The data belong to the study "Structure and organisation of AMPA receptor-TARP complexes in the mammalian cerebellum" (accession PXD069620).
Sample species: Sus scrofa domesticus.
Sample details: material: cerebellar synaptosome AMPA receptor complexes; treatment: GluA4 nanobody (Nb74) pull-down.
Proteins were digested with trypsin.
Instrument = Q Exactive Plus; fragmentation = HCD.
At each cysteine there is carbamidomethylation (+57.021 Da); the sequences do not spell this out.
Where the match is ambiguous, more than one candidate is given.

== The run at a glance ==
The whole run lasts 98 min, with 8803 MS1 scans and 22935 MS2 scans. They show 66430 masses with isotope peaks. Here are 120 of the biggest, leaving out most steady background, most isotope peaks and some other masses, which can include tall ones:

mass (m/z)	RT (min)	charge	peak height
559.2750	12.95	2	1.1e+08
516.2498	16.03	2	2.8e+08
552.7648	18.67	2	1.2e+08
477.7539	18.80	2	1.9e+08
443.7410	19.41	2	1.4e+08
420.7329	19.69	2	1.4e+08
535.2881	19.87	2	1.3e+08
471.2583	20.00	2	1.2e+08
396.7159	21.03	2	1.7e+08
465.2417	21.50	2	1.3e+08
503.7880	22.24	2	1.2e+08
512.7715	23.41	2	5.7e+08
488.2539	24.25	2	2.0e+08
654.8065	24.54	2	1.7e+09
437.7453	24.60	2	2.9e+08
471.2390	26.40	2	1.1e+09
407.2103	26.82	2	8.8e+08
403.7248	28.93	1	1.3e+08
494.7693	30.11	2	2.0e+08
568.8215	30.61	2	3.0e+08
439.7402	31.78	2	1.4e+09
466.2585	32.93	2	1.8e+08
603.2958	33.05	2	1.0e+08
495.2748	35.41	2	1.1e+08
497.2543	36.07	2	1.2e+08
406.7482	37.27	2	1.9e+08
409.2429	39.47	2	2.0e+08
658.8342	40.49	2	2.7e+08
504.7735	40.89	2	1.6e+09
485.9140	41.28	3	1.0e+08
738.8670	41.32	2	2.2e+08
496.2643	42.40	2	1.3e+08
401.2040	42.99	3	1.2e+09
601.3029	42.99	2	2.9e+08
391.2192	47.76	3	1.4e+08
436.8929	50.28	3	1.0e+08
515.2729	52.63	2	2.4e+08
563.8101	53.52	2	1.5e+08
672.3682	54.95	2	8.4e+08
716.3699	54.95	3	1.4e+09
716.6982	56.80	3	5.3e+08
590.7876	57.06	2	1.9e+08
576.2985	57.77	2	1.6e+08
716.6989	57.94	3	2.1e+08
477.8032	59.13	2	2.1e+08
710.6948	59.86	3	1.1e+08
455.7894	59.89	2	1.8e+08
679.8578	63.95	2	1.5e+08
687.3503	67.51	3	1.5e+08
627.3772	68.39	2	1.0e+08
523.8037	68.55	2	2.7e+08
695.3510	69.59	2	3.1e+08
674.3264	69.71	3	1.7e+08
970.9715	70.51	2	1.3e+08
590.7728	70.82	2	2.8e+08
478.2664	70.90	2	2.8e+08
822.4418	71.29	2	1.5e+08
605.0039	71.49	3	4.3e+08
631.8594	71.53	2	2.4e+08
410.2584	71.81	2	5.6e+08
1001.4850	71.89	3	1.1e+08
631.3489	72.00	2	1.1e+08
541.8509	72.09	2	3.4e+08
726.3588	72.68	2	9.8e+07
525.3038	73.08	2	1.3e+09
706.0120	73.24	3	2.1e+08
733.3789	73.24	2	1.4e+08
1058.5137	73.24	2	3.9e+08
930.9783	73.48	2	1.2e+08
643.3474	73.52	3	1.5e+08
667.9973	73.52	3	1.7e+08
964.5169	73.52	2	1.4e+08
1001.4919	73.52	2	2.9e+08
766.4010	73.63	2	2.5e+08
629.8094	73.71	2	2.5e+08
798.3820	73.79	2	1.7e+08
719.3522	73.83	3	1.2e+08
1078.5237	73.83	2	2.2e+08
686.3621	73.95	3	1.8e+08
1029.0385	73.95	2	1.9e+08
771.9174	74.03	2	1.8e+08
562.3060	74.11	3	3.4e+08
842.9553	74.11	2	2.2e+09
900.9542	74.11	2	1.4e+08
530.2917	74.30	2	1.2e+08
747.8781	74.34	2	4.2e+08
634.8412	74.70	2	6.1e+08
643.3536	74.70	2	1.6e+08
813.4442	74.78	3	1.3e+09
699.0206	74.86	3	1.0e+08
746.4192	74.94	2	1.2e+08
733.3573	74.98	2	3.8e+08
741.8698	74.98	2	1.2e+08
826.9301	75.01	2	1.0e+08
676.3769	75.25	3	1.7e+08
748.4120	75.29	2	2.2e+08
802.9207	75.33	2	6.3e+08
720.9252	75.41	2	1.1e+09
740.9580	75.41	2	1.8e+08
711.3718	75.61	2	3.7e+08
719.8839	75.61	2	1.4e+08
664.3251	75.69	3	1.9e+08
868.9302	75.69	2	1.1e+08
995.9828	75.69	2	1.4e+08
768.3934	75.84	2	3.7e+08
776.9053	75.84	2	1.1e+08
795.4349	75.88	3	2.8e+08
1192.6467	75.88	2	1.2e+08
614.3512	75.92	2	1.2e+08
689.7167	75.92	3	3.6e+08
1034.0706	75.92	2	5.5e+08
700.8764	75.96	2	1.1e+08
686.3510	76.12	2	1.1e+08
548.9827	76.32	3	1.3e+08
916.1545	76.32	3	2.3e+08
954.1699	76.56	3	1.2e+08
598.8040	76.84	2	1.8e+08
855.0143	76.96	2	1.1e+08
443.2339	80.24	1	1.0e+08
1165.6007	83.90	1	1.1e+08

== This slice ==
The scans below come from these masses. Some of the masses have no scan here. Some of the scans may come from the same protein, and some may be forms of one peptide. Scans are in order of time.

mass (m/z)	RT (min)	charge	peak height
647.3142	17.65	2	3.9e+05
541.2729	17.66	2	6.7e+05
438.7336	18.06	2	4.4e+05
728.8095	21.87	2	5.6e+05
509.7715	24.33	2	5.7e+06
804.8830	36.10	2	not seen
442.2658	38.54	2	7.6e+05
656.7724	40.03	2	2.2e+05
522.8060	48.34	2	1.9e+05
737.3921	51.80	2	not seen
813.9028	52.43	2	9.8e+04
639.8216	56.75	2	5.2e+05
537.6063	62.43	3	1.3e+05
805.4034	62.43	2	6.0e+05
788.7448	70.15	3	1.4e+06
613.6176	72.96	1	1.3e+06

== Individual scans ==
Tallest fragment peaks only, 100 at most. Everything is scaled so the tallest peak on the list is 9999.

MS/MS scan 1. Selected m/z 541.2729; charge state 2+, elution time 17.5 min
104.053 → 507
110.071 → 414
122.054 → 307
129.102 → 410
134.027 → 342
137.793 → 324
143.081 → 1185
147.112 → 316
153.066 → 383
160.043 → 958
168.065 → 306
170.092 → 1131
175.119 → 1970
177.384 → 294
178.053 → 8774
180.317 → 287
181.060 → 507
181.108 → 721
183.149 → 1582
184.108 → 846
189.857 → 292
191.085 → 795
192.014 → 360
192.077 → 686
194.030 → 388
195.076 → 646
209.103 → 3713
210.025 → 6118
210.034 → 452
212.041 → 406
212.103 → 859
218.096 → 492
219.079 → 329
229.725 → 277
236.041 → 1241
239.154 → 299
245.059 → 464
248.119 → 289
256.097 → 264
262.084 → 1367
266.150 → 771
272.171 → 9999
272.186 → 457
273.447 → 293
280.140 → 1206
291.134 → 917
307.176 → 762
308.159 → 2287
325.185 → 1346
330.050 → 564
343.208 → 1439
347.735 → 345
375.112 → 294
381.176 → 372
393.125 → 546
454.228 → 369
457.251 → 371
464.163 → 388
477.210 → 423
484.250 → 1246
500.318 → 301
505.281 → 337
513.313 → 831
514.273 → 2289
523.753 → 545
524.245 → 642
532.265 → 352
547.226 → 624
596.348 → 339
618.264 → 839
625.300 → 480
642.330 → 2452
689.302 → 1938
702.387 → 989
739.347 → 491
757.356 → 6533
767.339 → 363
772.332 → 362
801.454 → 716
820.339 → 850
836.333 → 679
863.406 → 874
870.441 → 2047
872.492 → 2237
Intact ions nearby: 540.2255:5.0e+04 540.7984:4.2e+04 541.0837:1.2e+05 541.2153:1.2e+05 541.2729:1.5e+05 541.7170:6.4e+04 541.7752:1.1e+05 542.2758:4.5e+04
ID: NPIDQGNPAR (99%)
From: small monomeric GTPase (KLC2, A0A8D0NP65)
Assigned peaks: y1 (175.119), a2 (184.108), b2-NH3 (195.076), b2 (212.103), b3-H2O (307.176), b3-NH3 (308.159), b3 (325.185), y3 (343.208), internal PIDQ (454.228), y4 (457.251), y9^2 (484.250), y5 (514.273), p-H2O^2 (532.265), y6 (642.330), y7 (757.356), y8 (870.441)

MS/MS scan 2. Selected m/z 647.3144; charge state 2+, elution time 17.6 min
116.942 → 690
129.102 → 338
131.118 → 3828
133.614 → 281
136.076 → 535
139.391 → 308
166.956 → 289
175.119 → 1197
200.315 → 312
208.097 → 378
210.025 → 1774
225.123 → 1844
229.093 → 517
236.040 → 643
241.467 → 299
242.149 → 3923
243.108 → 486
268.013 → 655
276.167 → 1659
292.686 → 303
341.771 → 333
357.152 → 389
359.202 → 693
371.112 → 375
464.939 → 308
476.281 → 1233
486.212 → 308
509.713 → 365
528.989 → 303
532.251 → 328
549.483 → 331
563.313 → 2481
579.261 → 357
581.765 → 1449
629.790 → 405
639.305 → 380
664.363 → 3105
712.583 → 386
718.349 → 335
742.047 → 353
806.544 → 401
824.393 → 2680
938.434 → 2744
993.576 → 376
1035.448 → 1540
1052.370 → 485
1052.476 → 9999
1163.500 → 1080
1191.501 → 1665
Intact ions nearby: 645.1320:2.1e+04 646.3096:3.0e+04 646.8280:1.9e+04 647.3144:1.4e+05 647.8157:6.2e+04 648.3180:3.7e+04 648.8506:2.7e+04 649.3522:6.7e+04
ID: LQNNCTSSITR (99%)
From: Transmembrane protein 120A isoform 1 (A0A480YVH6)
Assigned peaks: y1 (175.119), b2-NH3 (225.123), internal NN (229.093), b2 (242.149), internal QN (243.108), y2 (276.167), internal QNN (357.152), y4 (476.281), y5 (563.313), y10-H2O^2 (581.765), y6 (664.363), y7 (824.393), y8 (938.434), y9-NH3 (1035.448), y9 (1052.476), y10-NH3 (1163.500)

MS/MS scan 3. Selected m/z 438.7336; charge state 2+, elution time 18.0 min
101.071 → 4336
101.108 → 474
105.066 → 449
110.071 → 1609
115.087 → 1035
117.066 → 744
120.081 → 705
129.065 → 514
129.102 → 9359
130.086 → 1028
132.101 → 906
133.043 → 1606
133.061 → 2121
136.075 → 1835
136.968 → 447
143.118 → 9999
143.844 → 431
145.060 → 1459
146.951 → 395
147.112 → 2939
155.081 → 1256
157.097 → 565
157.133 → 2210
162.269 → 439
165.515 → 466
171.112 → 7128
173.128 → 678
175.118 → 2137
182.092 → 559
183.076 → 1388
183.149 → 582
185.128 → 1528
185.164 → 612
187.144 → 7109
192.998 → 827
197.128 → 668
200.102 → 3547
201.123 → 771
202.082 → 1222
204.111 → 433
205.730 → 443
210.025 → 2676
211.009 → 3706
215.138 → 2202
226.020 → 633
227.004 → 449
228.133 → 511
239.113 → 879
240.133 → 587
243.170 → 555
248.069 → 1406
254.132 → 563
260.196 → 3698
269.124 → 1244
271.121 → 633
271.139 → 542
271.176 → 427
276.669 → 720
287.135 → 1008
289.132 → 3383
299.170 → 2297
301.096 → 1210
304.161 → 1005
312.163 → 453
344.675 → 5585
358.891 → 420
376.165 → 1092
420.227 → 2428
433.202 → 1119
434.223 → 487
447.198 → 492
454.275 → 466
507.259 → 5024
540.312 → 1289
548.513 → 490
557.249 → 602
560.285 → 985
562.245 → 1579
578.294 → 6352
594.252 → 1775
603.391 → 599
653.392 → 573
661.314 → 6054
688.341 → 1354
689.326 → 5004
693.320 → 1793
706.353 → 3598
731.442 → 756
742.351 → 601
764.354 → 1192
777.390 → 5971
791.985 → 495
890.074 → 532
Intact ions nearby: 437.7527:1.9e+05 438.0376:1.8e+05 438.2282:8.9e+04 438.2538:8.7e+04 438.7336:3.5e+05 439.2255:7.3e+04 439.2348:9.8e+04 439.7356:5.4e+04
ID: VAQASCKL (99%)
From: hydroxymethylglutaryl-CoA lyase (HMGCL, I3LIL5)
Assigned peaks: Imm-Q (101.071), Imm-K (101.108), y1 (132.101), Imm-C(cam) (133.043), a2 (143.118), b2 (171.112), y2-NH3 (243.170), y4^2 (254.132), y2 (260.196), internal QAS-H2O (269.124), internal AQA (271.139), a3 (271.176), internal QAS (287.135), b3 (299.170), y6-H2O^2 (344.675), internal SCK (376.165), y3 (420.227), internal ASCK (447.198), y4 (507.259), y5-H2O (560.285), y5 (578.294), y6-H2O (688.341), y6-NH3 (689.326), y6 (706.353), y7 (777.390)

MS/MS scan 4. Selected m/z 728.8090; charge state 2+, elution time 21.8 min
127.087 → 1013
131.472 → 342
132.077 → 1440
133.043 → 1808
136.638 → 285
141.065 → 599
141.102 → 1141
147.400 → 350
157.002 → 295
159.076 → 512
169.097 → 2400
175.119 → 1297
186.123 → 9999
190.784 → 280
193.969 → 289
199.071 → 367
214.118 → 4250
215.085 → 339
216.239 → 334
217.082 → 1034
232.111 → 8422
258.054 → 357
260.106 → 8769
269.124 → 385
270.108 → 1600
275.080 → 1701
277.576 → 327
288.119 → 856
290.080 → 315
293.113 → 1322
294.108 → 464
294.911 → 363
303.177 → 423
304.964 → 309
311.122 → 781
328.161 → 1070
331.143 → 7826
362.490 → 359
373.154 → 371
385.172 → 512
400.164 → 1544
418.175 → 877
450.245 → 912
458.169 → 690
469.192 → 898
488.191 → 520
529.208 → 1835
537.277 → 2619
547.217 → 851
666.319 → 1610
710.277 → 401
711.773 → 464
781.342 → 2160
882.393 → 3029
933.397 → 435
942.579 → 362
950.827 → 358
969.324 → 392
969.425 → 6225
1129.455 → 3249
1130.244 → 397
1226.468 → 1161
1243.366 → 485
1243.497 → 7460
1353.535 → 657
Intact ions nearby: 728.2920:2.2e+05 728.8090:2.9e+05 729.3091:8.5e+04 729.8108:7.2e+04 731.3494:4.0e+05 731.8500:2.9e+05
ID: NVNCSTDESFQR (99%)
From: hydroxymethylglutaryl-CoA lyase (HMGCL, I3LIL5)
Assigned peaks: Imm-C(cam) (133.043), y1 (175.119), a2 (186.123), internal TD-H2O (199.071), b2 (214.118), internal TD (217.082), internal NC (275.080), y2 (303.177), b3 (328.161), y3 (450.245), b4 (488.191), y4 (537.277), y5 (666.319), y6 (781.342), y7 (882.393), y8 (969.425), y9 (1129.455), y10-NH3 (1226.468), y10 (1243.497)

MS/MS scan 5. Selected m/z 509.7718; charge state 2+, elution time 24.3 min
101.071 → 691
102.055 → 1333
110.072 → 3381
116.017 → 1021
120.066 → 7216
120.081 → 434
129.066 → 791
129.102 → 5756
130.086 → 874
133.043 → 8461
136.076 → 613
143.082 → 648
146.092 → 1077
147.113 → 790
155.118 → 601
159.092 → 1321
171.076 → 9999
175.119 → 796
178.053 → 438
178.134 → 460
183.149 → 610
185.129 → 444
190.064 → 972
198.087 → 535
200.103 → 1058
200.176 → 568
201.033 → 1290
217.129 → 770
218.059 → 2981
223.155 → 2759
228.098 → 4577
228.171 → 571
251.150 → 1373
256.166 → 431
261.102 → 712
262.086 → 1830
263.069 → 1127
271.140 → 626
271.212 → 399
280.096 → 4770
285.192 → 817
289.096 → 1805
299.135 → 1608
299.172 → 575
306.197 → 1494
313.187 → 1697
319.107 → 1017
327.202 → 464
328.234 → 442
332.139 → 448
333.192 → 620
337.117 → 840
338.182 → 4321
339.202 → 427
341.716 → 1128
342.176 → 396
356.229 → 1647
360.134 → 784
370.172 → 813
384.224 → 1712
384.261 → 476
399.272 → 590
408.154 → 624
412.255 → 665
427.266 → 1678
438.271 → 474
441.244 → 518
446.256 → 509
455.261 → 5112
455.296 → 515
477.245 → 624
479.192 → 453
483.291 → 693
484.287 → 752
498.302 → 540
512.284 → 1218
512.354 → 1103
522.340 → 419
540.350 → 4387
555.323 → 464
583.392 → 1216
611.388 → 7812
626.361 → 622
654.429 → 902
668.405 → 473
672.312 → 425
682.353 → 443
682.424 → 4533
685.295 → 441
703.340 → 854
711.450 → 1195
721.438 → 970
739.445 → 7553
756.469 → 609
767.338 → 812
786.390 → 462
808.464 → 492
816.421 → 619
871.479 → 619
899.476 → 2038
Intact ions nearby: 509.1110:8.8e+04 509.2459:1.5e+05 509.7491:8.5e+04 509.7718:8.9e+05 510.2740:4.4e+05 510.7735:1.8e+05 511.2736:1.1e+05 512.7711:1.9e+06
ID: no confident match

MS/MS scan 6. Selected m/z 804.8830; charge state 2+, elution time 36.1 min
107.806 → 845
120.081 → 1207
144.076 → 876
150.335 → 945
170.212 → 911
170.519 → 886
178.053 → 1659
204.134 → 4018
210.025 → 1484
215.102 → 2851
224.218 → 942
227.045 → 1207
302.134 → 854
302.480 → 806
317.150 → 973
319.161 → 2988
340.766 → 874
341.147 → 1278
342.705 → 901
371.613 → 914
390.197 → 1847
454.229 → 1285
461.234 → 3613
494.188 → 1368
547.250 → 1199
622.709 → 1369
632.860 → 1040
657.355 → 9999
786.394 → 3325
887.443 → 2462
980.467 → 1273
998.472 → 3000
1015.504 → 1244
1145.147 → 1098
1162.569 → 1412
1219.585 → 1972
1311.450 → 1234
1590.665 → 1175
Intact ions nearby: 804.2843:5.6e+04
ID: unknown

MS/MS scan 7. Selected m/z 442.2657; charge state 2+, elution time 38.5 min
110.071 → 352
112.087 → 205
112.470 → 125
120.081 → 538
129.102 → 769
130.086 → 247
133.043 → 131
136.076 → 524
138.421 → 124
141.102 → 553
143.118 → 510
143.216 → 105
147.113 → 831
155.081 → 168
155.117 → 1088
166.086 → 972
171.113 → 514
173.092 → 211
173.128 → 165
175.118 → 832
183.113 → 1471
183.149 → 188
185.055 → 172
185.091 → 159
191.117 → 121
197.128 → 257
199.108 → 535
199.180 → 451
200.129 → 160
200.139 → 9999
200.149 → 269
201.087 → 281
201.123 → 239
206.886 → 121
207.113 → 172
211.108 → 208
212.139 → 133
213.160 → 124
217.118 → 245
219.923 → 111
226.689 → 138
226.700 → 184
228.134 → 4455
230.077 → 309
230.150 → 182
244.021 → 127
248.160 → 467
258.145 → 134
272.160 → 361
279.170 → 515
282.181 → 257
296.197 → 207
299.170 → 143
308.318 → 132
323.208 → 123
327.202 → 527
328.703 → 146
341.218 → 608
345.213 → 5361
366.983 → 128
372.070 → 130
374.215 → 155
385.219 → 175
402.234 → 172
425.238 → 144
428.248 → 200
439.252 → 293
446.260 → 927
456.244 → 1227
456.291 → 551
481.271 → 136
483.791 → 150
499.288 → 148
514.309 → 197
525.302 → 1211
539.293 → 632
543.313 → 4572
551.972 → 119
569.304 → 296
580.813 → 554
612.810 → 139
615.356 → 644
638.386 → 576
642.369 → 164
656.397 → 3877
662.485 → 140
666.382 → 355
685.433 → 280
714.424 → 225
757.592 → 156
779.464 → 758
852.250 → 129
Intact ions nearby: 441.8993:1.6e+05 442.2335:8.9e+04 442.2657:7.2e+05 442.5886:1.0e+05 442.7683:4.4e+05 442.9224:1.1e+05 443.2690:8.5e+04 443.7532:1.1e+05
ID: NIIPTPTK (95%)
From: hydroxymethylglutaryl-CoA lyase (HMGCL, I3LIL5)
Assigned peaks: y1-H2O (129.102), y1-NH3 (130.086), y1 (147.113), internal PT-CO (171.113), internal PT (199.108), a2 (200.139), b2-NH3 (211.108), b2 (228.134), y2-H2O (230.150), y2 (248.160), y5^2 (272.160), b3-H2O (323.208), y3-H2O (327.202), y6^2 (328.703), b3 (341.218), y3 (345.213), y4-H2O (428.248), y4 (446.260), y5-H2O (525.302), y5 (543.313), y6-H2O (638.386), y6 (656.397)

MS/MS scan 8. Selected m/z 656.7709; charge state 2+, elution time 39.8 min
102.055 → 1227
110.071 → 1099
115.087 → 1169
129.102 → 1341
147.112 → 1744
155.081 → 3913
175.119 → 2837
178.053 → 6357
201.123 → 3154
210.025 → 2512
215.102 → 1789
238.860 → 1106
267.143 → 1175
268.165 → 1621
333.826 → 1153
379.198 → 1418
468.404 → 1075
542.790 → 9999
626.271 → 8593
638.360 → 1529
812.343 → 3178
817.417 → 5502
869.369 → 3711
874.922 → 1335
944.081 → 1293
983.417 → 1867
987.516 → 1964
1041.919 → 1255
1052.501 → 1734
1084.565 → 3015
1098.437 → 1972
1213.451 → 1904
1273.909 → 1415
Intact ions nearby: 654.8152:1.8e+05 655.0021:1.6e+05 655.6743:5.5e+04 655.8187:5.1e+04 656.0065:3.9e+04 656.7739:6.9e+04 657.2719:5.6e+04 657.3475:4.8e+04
ID: VDDNGWGCAYR (99%)
From: Ufm1-specific protease 2 (UFSP2, A0A4X1VY57)
Assigned peaks: y1 (175.119), b2 (215.102), y5 (626.271), y6 (812.343), y7 (869.369), y8 (983.417), y9 (1098.437), y10 (1213.451)

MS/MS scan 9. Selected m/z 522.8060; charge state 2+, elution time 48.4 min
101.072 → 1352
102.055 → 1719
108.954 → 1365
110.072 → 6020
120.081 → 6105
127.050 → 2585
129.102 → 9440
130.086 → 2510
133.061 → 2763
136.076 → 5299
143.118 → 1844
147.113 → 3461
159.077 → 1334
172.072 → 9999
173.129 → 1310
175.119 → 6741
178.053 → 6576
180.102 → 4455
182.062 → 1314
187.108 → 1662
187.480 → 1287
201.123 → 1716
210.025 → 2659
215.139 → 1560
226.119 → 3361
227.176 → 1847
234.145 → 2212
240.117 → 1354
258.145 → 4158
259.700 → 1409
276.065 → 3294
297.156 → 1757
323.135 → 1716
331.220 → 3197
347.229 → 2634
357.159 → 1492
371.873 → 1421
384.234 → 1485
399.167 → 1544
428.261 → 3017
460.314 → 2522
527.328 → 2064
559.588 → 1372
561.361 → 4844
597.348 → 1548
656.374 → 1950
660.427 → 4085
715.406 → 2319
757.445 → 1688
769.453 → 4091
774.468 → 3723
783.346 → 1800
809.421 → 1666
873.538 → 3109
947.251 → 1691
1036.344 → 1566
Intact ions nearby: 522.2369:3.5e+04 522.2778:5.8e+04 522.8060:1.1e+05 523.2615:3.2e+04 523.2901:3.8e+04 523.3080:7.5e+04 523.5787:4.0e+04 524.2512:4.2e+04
ID: GNVNVTLLSK (99%)
From: Transmembrane protein 120A isoform 1 (A0A480YVH6)
Assigned peaks: y1-H2O (129.102), y1-NH3 (130.086), y1 (147.113), b2 (172.072), y2 (234.145), y3 (347.229), y8-H2O^2 (428.261), y4 (460.314), y5 (561.361), y6 (660.427), y7-NH3 (757.445), y7 (774.468), y8 (873.538)

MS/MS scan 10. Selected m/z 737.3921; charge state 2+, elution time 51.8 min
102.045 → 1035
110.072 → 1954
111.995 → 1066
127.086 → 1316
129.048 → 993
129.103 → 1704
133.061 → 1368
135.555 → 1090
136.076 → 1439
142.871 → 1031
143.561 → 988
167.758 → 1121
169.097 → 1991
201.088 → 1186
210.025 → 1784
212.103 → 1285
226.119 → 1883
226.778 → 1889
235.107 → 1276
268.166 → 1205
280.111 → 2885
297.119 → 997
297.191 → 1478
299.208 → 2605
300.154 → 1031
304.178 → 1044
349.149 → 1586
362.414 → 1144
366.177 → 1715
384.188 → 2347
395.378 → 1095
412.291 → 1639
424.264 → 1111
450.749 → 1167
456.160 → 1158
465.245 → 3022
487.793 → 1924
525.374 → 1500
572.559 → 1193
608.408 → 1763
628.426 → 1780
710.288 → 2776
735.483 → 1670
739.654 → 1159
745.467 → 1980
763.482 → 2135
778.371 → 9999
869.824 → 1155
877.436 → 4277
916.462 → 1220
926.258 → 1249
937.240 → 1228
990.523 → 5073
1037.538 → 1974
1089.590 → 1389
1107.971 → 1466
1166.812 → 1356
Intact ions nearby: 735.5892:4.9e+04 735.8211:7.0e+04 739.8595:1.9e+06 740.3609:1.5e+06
ID: SAGPAVLVPEQGGYK as its M+1 isotope (90%)
From: TNF receptor-associated factor (TRAF3, A0A4X1TTD0)
Assigned peaks: y1-H2O (129.103), Imm-Y (136.076), internal AGP (226.119), internal PAV (268.166), b5-H2O (366.177), b5 (384.188), b6-H2O (465.245), y7 (778.371), y8 (877.436), y9 (990.523), y10 (1089.590)

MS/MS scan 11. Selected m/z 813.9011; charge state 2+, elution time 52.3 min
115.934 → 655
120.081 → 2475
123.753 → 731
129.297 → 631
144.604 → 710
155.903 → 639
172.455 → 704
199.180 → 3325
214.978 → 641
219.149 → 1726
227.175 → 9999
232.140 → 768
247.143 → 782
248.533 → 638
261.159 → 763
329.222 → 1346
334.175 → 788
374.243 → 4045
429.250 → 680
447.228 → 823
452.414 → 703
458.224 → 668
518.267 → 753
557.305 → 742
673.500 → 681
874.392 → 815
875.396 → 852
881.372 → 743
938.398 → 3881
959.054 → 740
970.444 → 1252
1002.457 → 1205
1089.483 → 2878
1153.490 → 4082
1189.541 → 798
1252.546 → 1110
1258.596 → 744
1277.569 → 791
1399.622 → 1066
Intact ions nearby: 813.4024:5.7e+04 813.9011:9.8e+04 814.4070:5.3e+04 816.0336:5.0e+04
ID: ILFVSQGSEM[Oxidation]ASQGR as its M+1 isotope (99%)
From: Ufm1-specific protease 2 (UFSP2, A0A4X1VY57)
Assigned peaks: Imm-F (120.081), a2 (199.180), internal FV-CO (219.149), b2 (227.175), y2 (232.140), internal FV (247.143), internal LF (261.159), internal FVS (334.175), b3 (374.243), y4 (447.228), y5 (518.267), y8 (881.372), y9 (938.398), y10-CH4SO (1002.457), y11-CH4SO (1089.483), y11 (1153.490), y12 (1252.546), y13 (1399.622)

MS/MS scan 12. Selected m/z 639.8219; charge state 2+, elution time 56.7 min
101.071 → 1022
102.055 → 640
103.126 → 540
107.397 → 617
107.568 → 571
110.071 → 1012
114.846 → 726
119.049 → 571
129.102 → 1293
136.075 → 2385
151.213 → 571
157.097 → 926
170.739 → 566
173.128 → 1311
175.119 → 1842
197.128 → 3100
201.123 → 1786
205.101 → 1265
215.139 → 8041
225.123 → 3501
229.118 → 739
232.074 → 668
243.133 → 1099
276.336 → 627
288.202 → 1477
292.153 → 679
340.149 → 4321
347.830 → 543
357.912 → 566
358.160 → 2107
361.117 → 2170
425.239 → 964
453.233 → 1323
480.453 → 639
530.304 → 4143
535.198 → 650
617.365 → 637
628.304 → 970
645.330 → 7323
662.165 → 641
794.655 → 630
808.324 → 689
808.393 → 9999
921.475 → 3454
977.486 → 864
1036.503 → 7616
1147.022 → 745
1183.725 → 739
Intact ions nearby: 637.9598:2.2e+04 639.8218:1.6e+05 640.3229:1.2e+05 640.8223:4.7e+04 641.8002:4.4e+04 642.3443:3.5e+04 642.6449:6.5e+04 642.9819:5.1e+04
ID: ELDLYDNQIR (99%)
From: Protein phosphatase 1 regulatory subunit 7 (A0A4X1T0A4)
Assigned peaks: Imm-Q (101.071), a1 (102.055), Imm-Y (136.075), y1 (175.119), internal LD-CO (201.123), a2 (215.139), b2-H2O (225.123), internal LD (229.118), b2 (243.133), y2 (288.202), b3-H2O (340.149), b3 (358.160), b4-H2O (453.233), y4 (530.304), y5-NH3 (628.304), y5 (645.330), y6 (808.393), y7 (921.475), y8 (1036.503)

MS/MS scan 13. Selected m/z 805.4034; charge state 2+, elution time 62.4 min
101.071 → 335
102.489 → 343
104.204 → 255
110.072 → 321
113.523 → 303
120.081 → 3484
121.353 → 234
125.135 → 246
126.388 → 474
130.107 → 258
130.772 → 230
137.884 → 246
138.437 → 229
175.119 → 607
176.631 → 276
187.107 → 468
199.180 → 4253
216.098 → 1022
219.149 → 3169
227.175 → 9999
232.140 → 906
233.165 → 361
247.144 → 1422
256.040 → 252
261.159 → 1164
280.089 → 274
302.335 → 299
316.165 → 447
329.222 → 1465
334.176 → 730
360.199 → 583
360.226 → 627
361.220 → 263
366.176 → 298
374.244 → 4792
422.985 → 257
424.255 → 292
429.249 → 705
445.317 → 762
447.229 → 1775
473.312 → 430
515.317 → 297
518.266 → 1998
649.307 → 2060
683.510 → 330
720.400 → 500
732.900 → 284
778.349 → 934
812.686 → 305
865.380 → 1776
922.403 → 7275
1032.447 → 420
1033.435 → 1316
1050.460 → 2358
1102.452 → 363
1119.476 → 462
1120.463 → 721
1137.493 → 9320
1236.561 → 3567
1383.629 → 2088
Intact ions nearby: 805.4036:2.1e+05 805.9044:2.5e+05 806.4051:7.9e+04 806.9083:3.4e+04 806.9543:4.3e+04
ID: ILFVSQGSEMASQGR (99%)
From: Ufm1-specific protease 2 (UFSP2, A0A4X1VY57)
Assigned peaks: Imm-Q (101.071), Imm-F (120.081), y1 (175.119), internal VS (187.107), a2 (199.180), internal SQ (216.098), internal FV-CO (219.149), b2 (227.175), y2 (232.140), internal LF-CO (233.165), internal FV (247.144), internal LF (261.159), internal FVS-H2O (316.165), internal FVS (334.176), y3 (360.199), internal LFV (360.226), b3 (374.244), a4 (445.317), y4 (447.229), b4 (473.312), y5 (518.266), y6 (649.307), y7 (778.349), y8 (865.380), y9 (922.403), y10-H2O (1032.447), y10-NH3 (1033.435), y10 (1050.460), y11-H2O (1119.476), y11-NH3 (1120.463), y11 (1137.493), y12 (1236.561), y13 (1383.629)

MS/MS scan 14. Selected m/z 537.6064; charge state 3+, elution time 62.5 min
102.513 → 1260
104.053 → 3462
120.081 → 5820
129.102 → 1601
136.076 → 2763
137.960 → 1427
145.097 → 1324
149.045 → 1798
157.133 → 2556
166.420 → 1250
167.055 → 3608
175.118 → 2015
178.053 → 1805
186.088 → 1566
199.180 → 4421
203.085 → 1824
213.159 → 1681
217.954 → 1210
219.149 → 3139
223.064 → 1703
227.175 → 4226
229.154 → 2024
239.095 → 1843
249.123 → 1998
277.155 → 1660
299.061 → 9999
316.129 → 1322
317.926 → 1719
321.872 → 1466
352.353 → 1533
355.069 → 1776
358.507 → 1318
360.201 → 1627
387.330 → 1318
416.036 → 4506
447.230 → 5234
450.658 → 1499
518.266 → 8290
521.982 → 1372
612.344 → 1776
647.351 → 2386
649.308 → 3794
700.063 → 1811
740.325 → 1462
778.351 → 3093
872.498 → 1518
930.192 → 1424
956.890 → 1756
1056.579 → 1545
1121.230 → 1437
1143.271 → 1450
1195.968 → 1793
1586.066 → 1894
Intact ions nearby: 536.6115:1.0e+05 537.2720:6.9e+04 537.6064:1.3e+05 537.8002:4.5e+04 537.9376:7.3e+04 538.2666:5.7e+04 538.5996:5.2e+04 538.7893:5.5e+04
ID: ILFVSQGSEMASQGR as its M+1 isotope (99%)
From: Ufm1-specific protease 2 (UFSP2, A0A4X1VY57)
Assigned peaks: Imm-M (104.053), Imm-F (120.081), y1 (175.118), a2 (199.180), b2 (227.175), y3 (360.201), y4 (447.230), y5 (518.266), y6 (649.308), y7 (778.351)

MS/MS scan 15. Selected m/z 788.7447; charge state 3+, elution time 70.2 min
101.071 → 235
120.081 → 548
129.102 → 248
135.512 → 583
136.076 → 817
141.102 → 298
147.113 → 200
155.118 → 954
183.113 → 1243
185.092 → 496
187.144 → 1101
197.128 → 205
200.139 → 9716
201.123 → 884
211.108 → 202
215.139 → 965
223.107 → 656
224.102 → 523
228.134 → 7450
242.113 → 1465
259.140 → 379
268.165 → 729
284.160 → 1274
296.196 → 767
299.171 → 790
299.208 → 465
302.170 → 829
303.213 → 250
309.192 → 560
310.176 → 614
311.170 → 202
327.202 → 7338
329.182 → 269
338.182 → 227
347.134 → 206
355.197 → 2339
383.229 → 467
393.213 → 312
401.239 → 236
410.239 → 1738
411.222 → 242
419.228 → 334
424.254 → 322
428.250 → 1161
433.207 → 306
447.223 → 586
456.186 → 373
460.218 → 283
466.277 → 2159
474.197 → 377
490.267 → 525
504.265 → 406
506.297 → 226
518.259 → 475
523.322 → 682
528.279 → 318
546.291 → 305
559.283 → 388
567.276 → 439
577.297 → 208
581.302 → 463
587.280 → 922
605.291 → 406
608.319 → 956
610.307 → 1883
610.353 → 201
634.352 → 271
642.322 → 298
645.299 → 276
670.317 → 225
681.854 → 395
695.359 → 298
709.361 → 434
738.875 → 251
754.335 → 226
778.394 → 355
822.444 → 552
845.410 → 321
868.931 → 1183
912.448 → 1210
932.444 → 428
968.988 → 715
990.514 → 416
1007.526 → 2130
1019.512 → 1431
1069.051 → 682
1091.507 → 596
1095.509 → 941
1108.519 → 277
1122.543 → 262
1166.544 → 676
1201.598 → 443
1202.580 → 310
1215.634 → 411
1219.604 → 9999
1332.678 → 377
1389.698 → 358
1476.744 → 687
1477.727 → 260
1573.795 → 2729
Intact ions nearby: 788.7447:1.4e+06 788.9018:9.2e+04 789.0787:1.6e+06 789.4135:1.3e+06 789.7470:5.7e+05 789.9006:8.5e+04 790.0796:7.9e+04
ID: NLVTISYPSGIPDGQLQDYRK (99%)
From: Ufm1-specific protease 2 (UFSP2, A0A4X1VY57)
Assigned peaks: Imm-Q (101.071), y1-H2O (129.102), Imm-Y (136.076), y1 (147.113), internal VT-H2O (183.113), internal PS (185.092), internal TI-CO (187.144), internal TI-H2O (197.128), a2 (200.139), internal VT (201.123), b2-NH3 (211.108), internal TI (215.139), internal PSG-H2O (224.102), b2 (228.134), internal PSG (242.113), internal GIP (268.165), internal TIS-H2O (284.160), internal GQL (299.171), a3 (299.208), internal TIS (302.170), y2 (303.213), b3-H2O (309.192), b3-NH3 (310.176), b3 (327.202), internal PSGI (355.197), internal VTIS (401.239), b4-H2O (410.239), b4-NH3 (411.222), b4 (428.250), y3 (466.277), y8^2 (504.265), b5-H2O (523.322), internal PSGIPD (567.276), y4 (581.302), y10^2 (610.307), b6-H2O (610.353), y12^2 (695.359), y5 (709.361), y13^2 (738.875), y14-H2O^2 (778.394), y6 (822.444), y15^2 (868.931), y16^2 (912.448), y17^2 (968.988), y8 (1007.526), y18^2 (1019.512), y19^2 (1069.051), y9 (1122.543), y10-H2O (1201.598), y10-NH3 (1202.580), y10 (1219.604), y11 (1332.678), y12 (1389.698), y13 (1476.744), y14 (1573.795)

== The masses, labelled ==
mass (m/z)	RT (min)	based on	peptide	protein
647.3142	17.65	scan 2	LQNNCTSSITR	Transmembrane protein 120A isoform 1 (A0A480YVH6)
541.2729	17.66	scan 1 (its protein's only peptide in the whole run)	NPIDQGNPAR	KLC2 (rests on one peptide)
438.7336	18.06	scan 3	VAQASCKL	HMGCL
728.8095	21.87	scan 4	NVNCSTDESFQR	HMGCL
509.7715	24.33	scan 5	no label	-
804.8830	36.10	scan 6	no label	-
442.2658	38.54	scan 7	NIIPTPTK	HMGCL
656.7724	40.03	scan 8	VDDNGWGCAYR	UFSP2
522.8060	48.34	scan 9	GNVNVTLLSK	Transmembrane protein 120A isoform 1 (A0A480YVH6)
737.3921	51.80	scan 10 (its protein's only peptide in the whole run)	SAGPAVLVPEQGGYK as its M+1 isotope	TRAF3 (rests on one peptide)
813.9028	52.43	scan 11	ILFVSQGSEM[Oxidation]ASQGR as its M+1 isotope	UFSP2
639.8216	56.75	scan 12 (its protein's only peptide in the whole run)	ELDLYDNQIR	Protein phosphatase 1 regulatory subunit 7 (A0A4X1T0A4) (rests on one peptide)
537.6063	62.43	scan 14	ILFVSQGSEMASQGR as its M+1 isotope	UFSP2
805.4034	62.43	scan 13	ILFVSQGSEMASQGR	UFSP2
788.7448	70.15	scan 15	NLVTISYPSGIPDGQLQDYRK	UFSP2
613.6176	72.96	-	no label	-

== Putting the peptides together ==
- Scans 2 and 9: 2 peptides of Transmembrane protein 120A isoform 1 (A0A480YVH6). These scans cover residues 43-53 and 114-123 of its 343 residues.
- Scans 3, 4 and 7: 3 peptides of hydroxymethylglutaryl-CoA lyase (HMGCL, I3LIL5). These scans cover residues 97-104, 186-197 and 366-373 of its 373 residues.
- Scans 8, 11, 13, 14 and 15: 3 peptides of Ufm1-specific protease 2 (UFSP2, A0A4X1VY57). These scans cover residues 231-251, 318-328 and 393-407 of its 492 residues.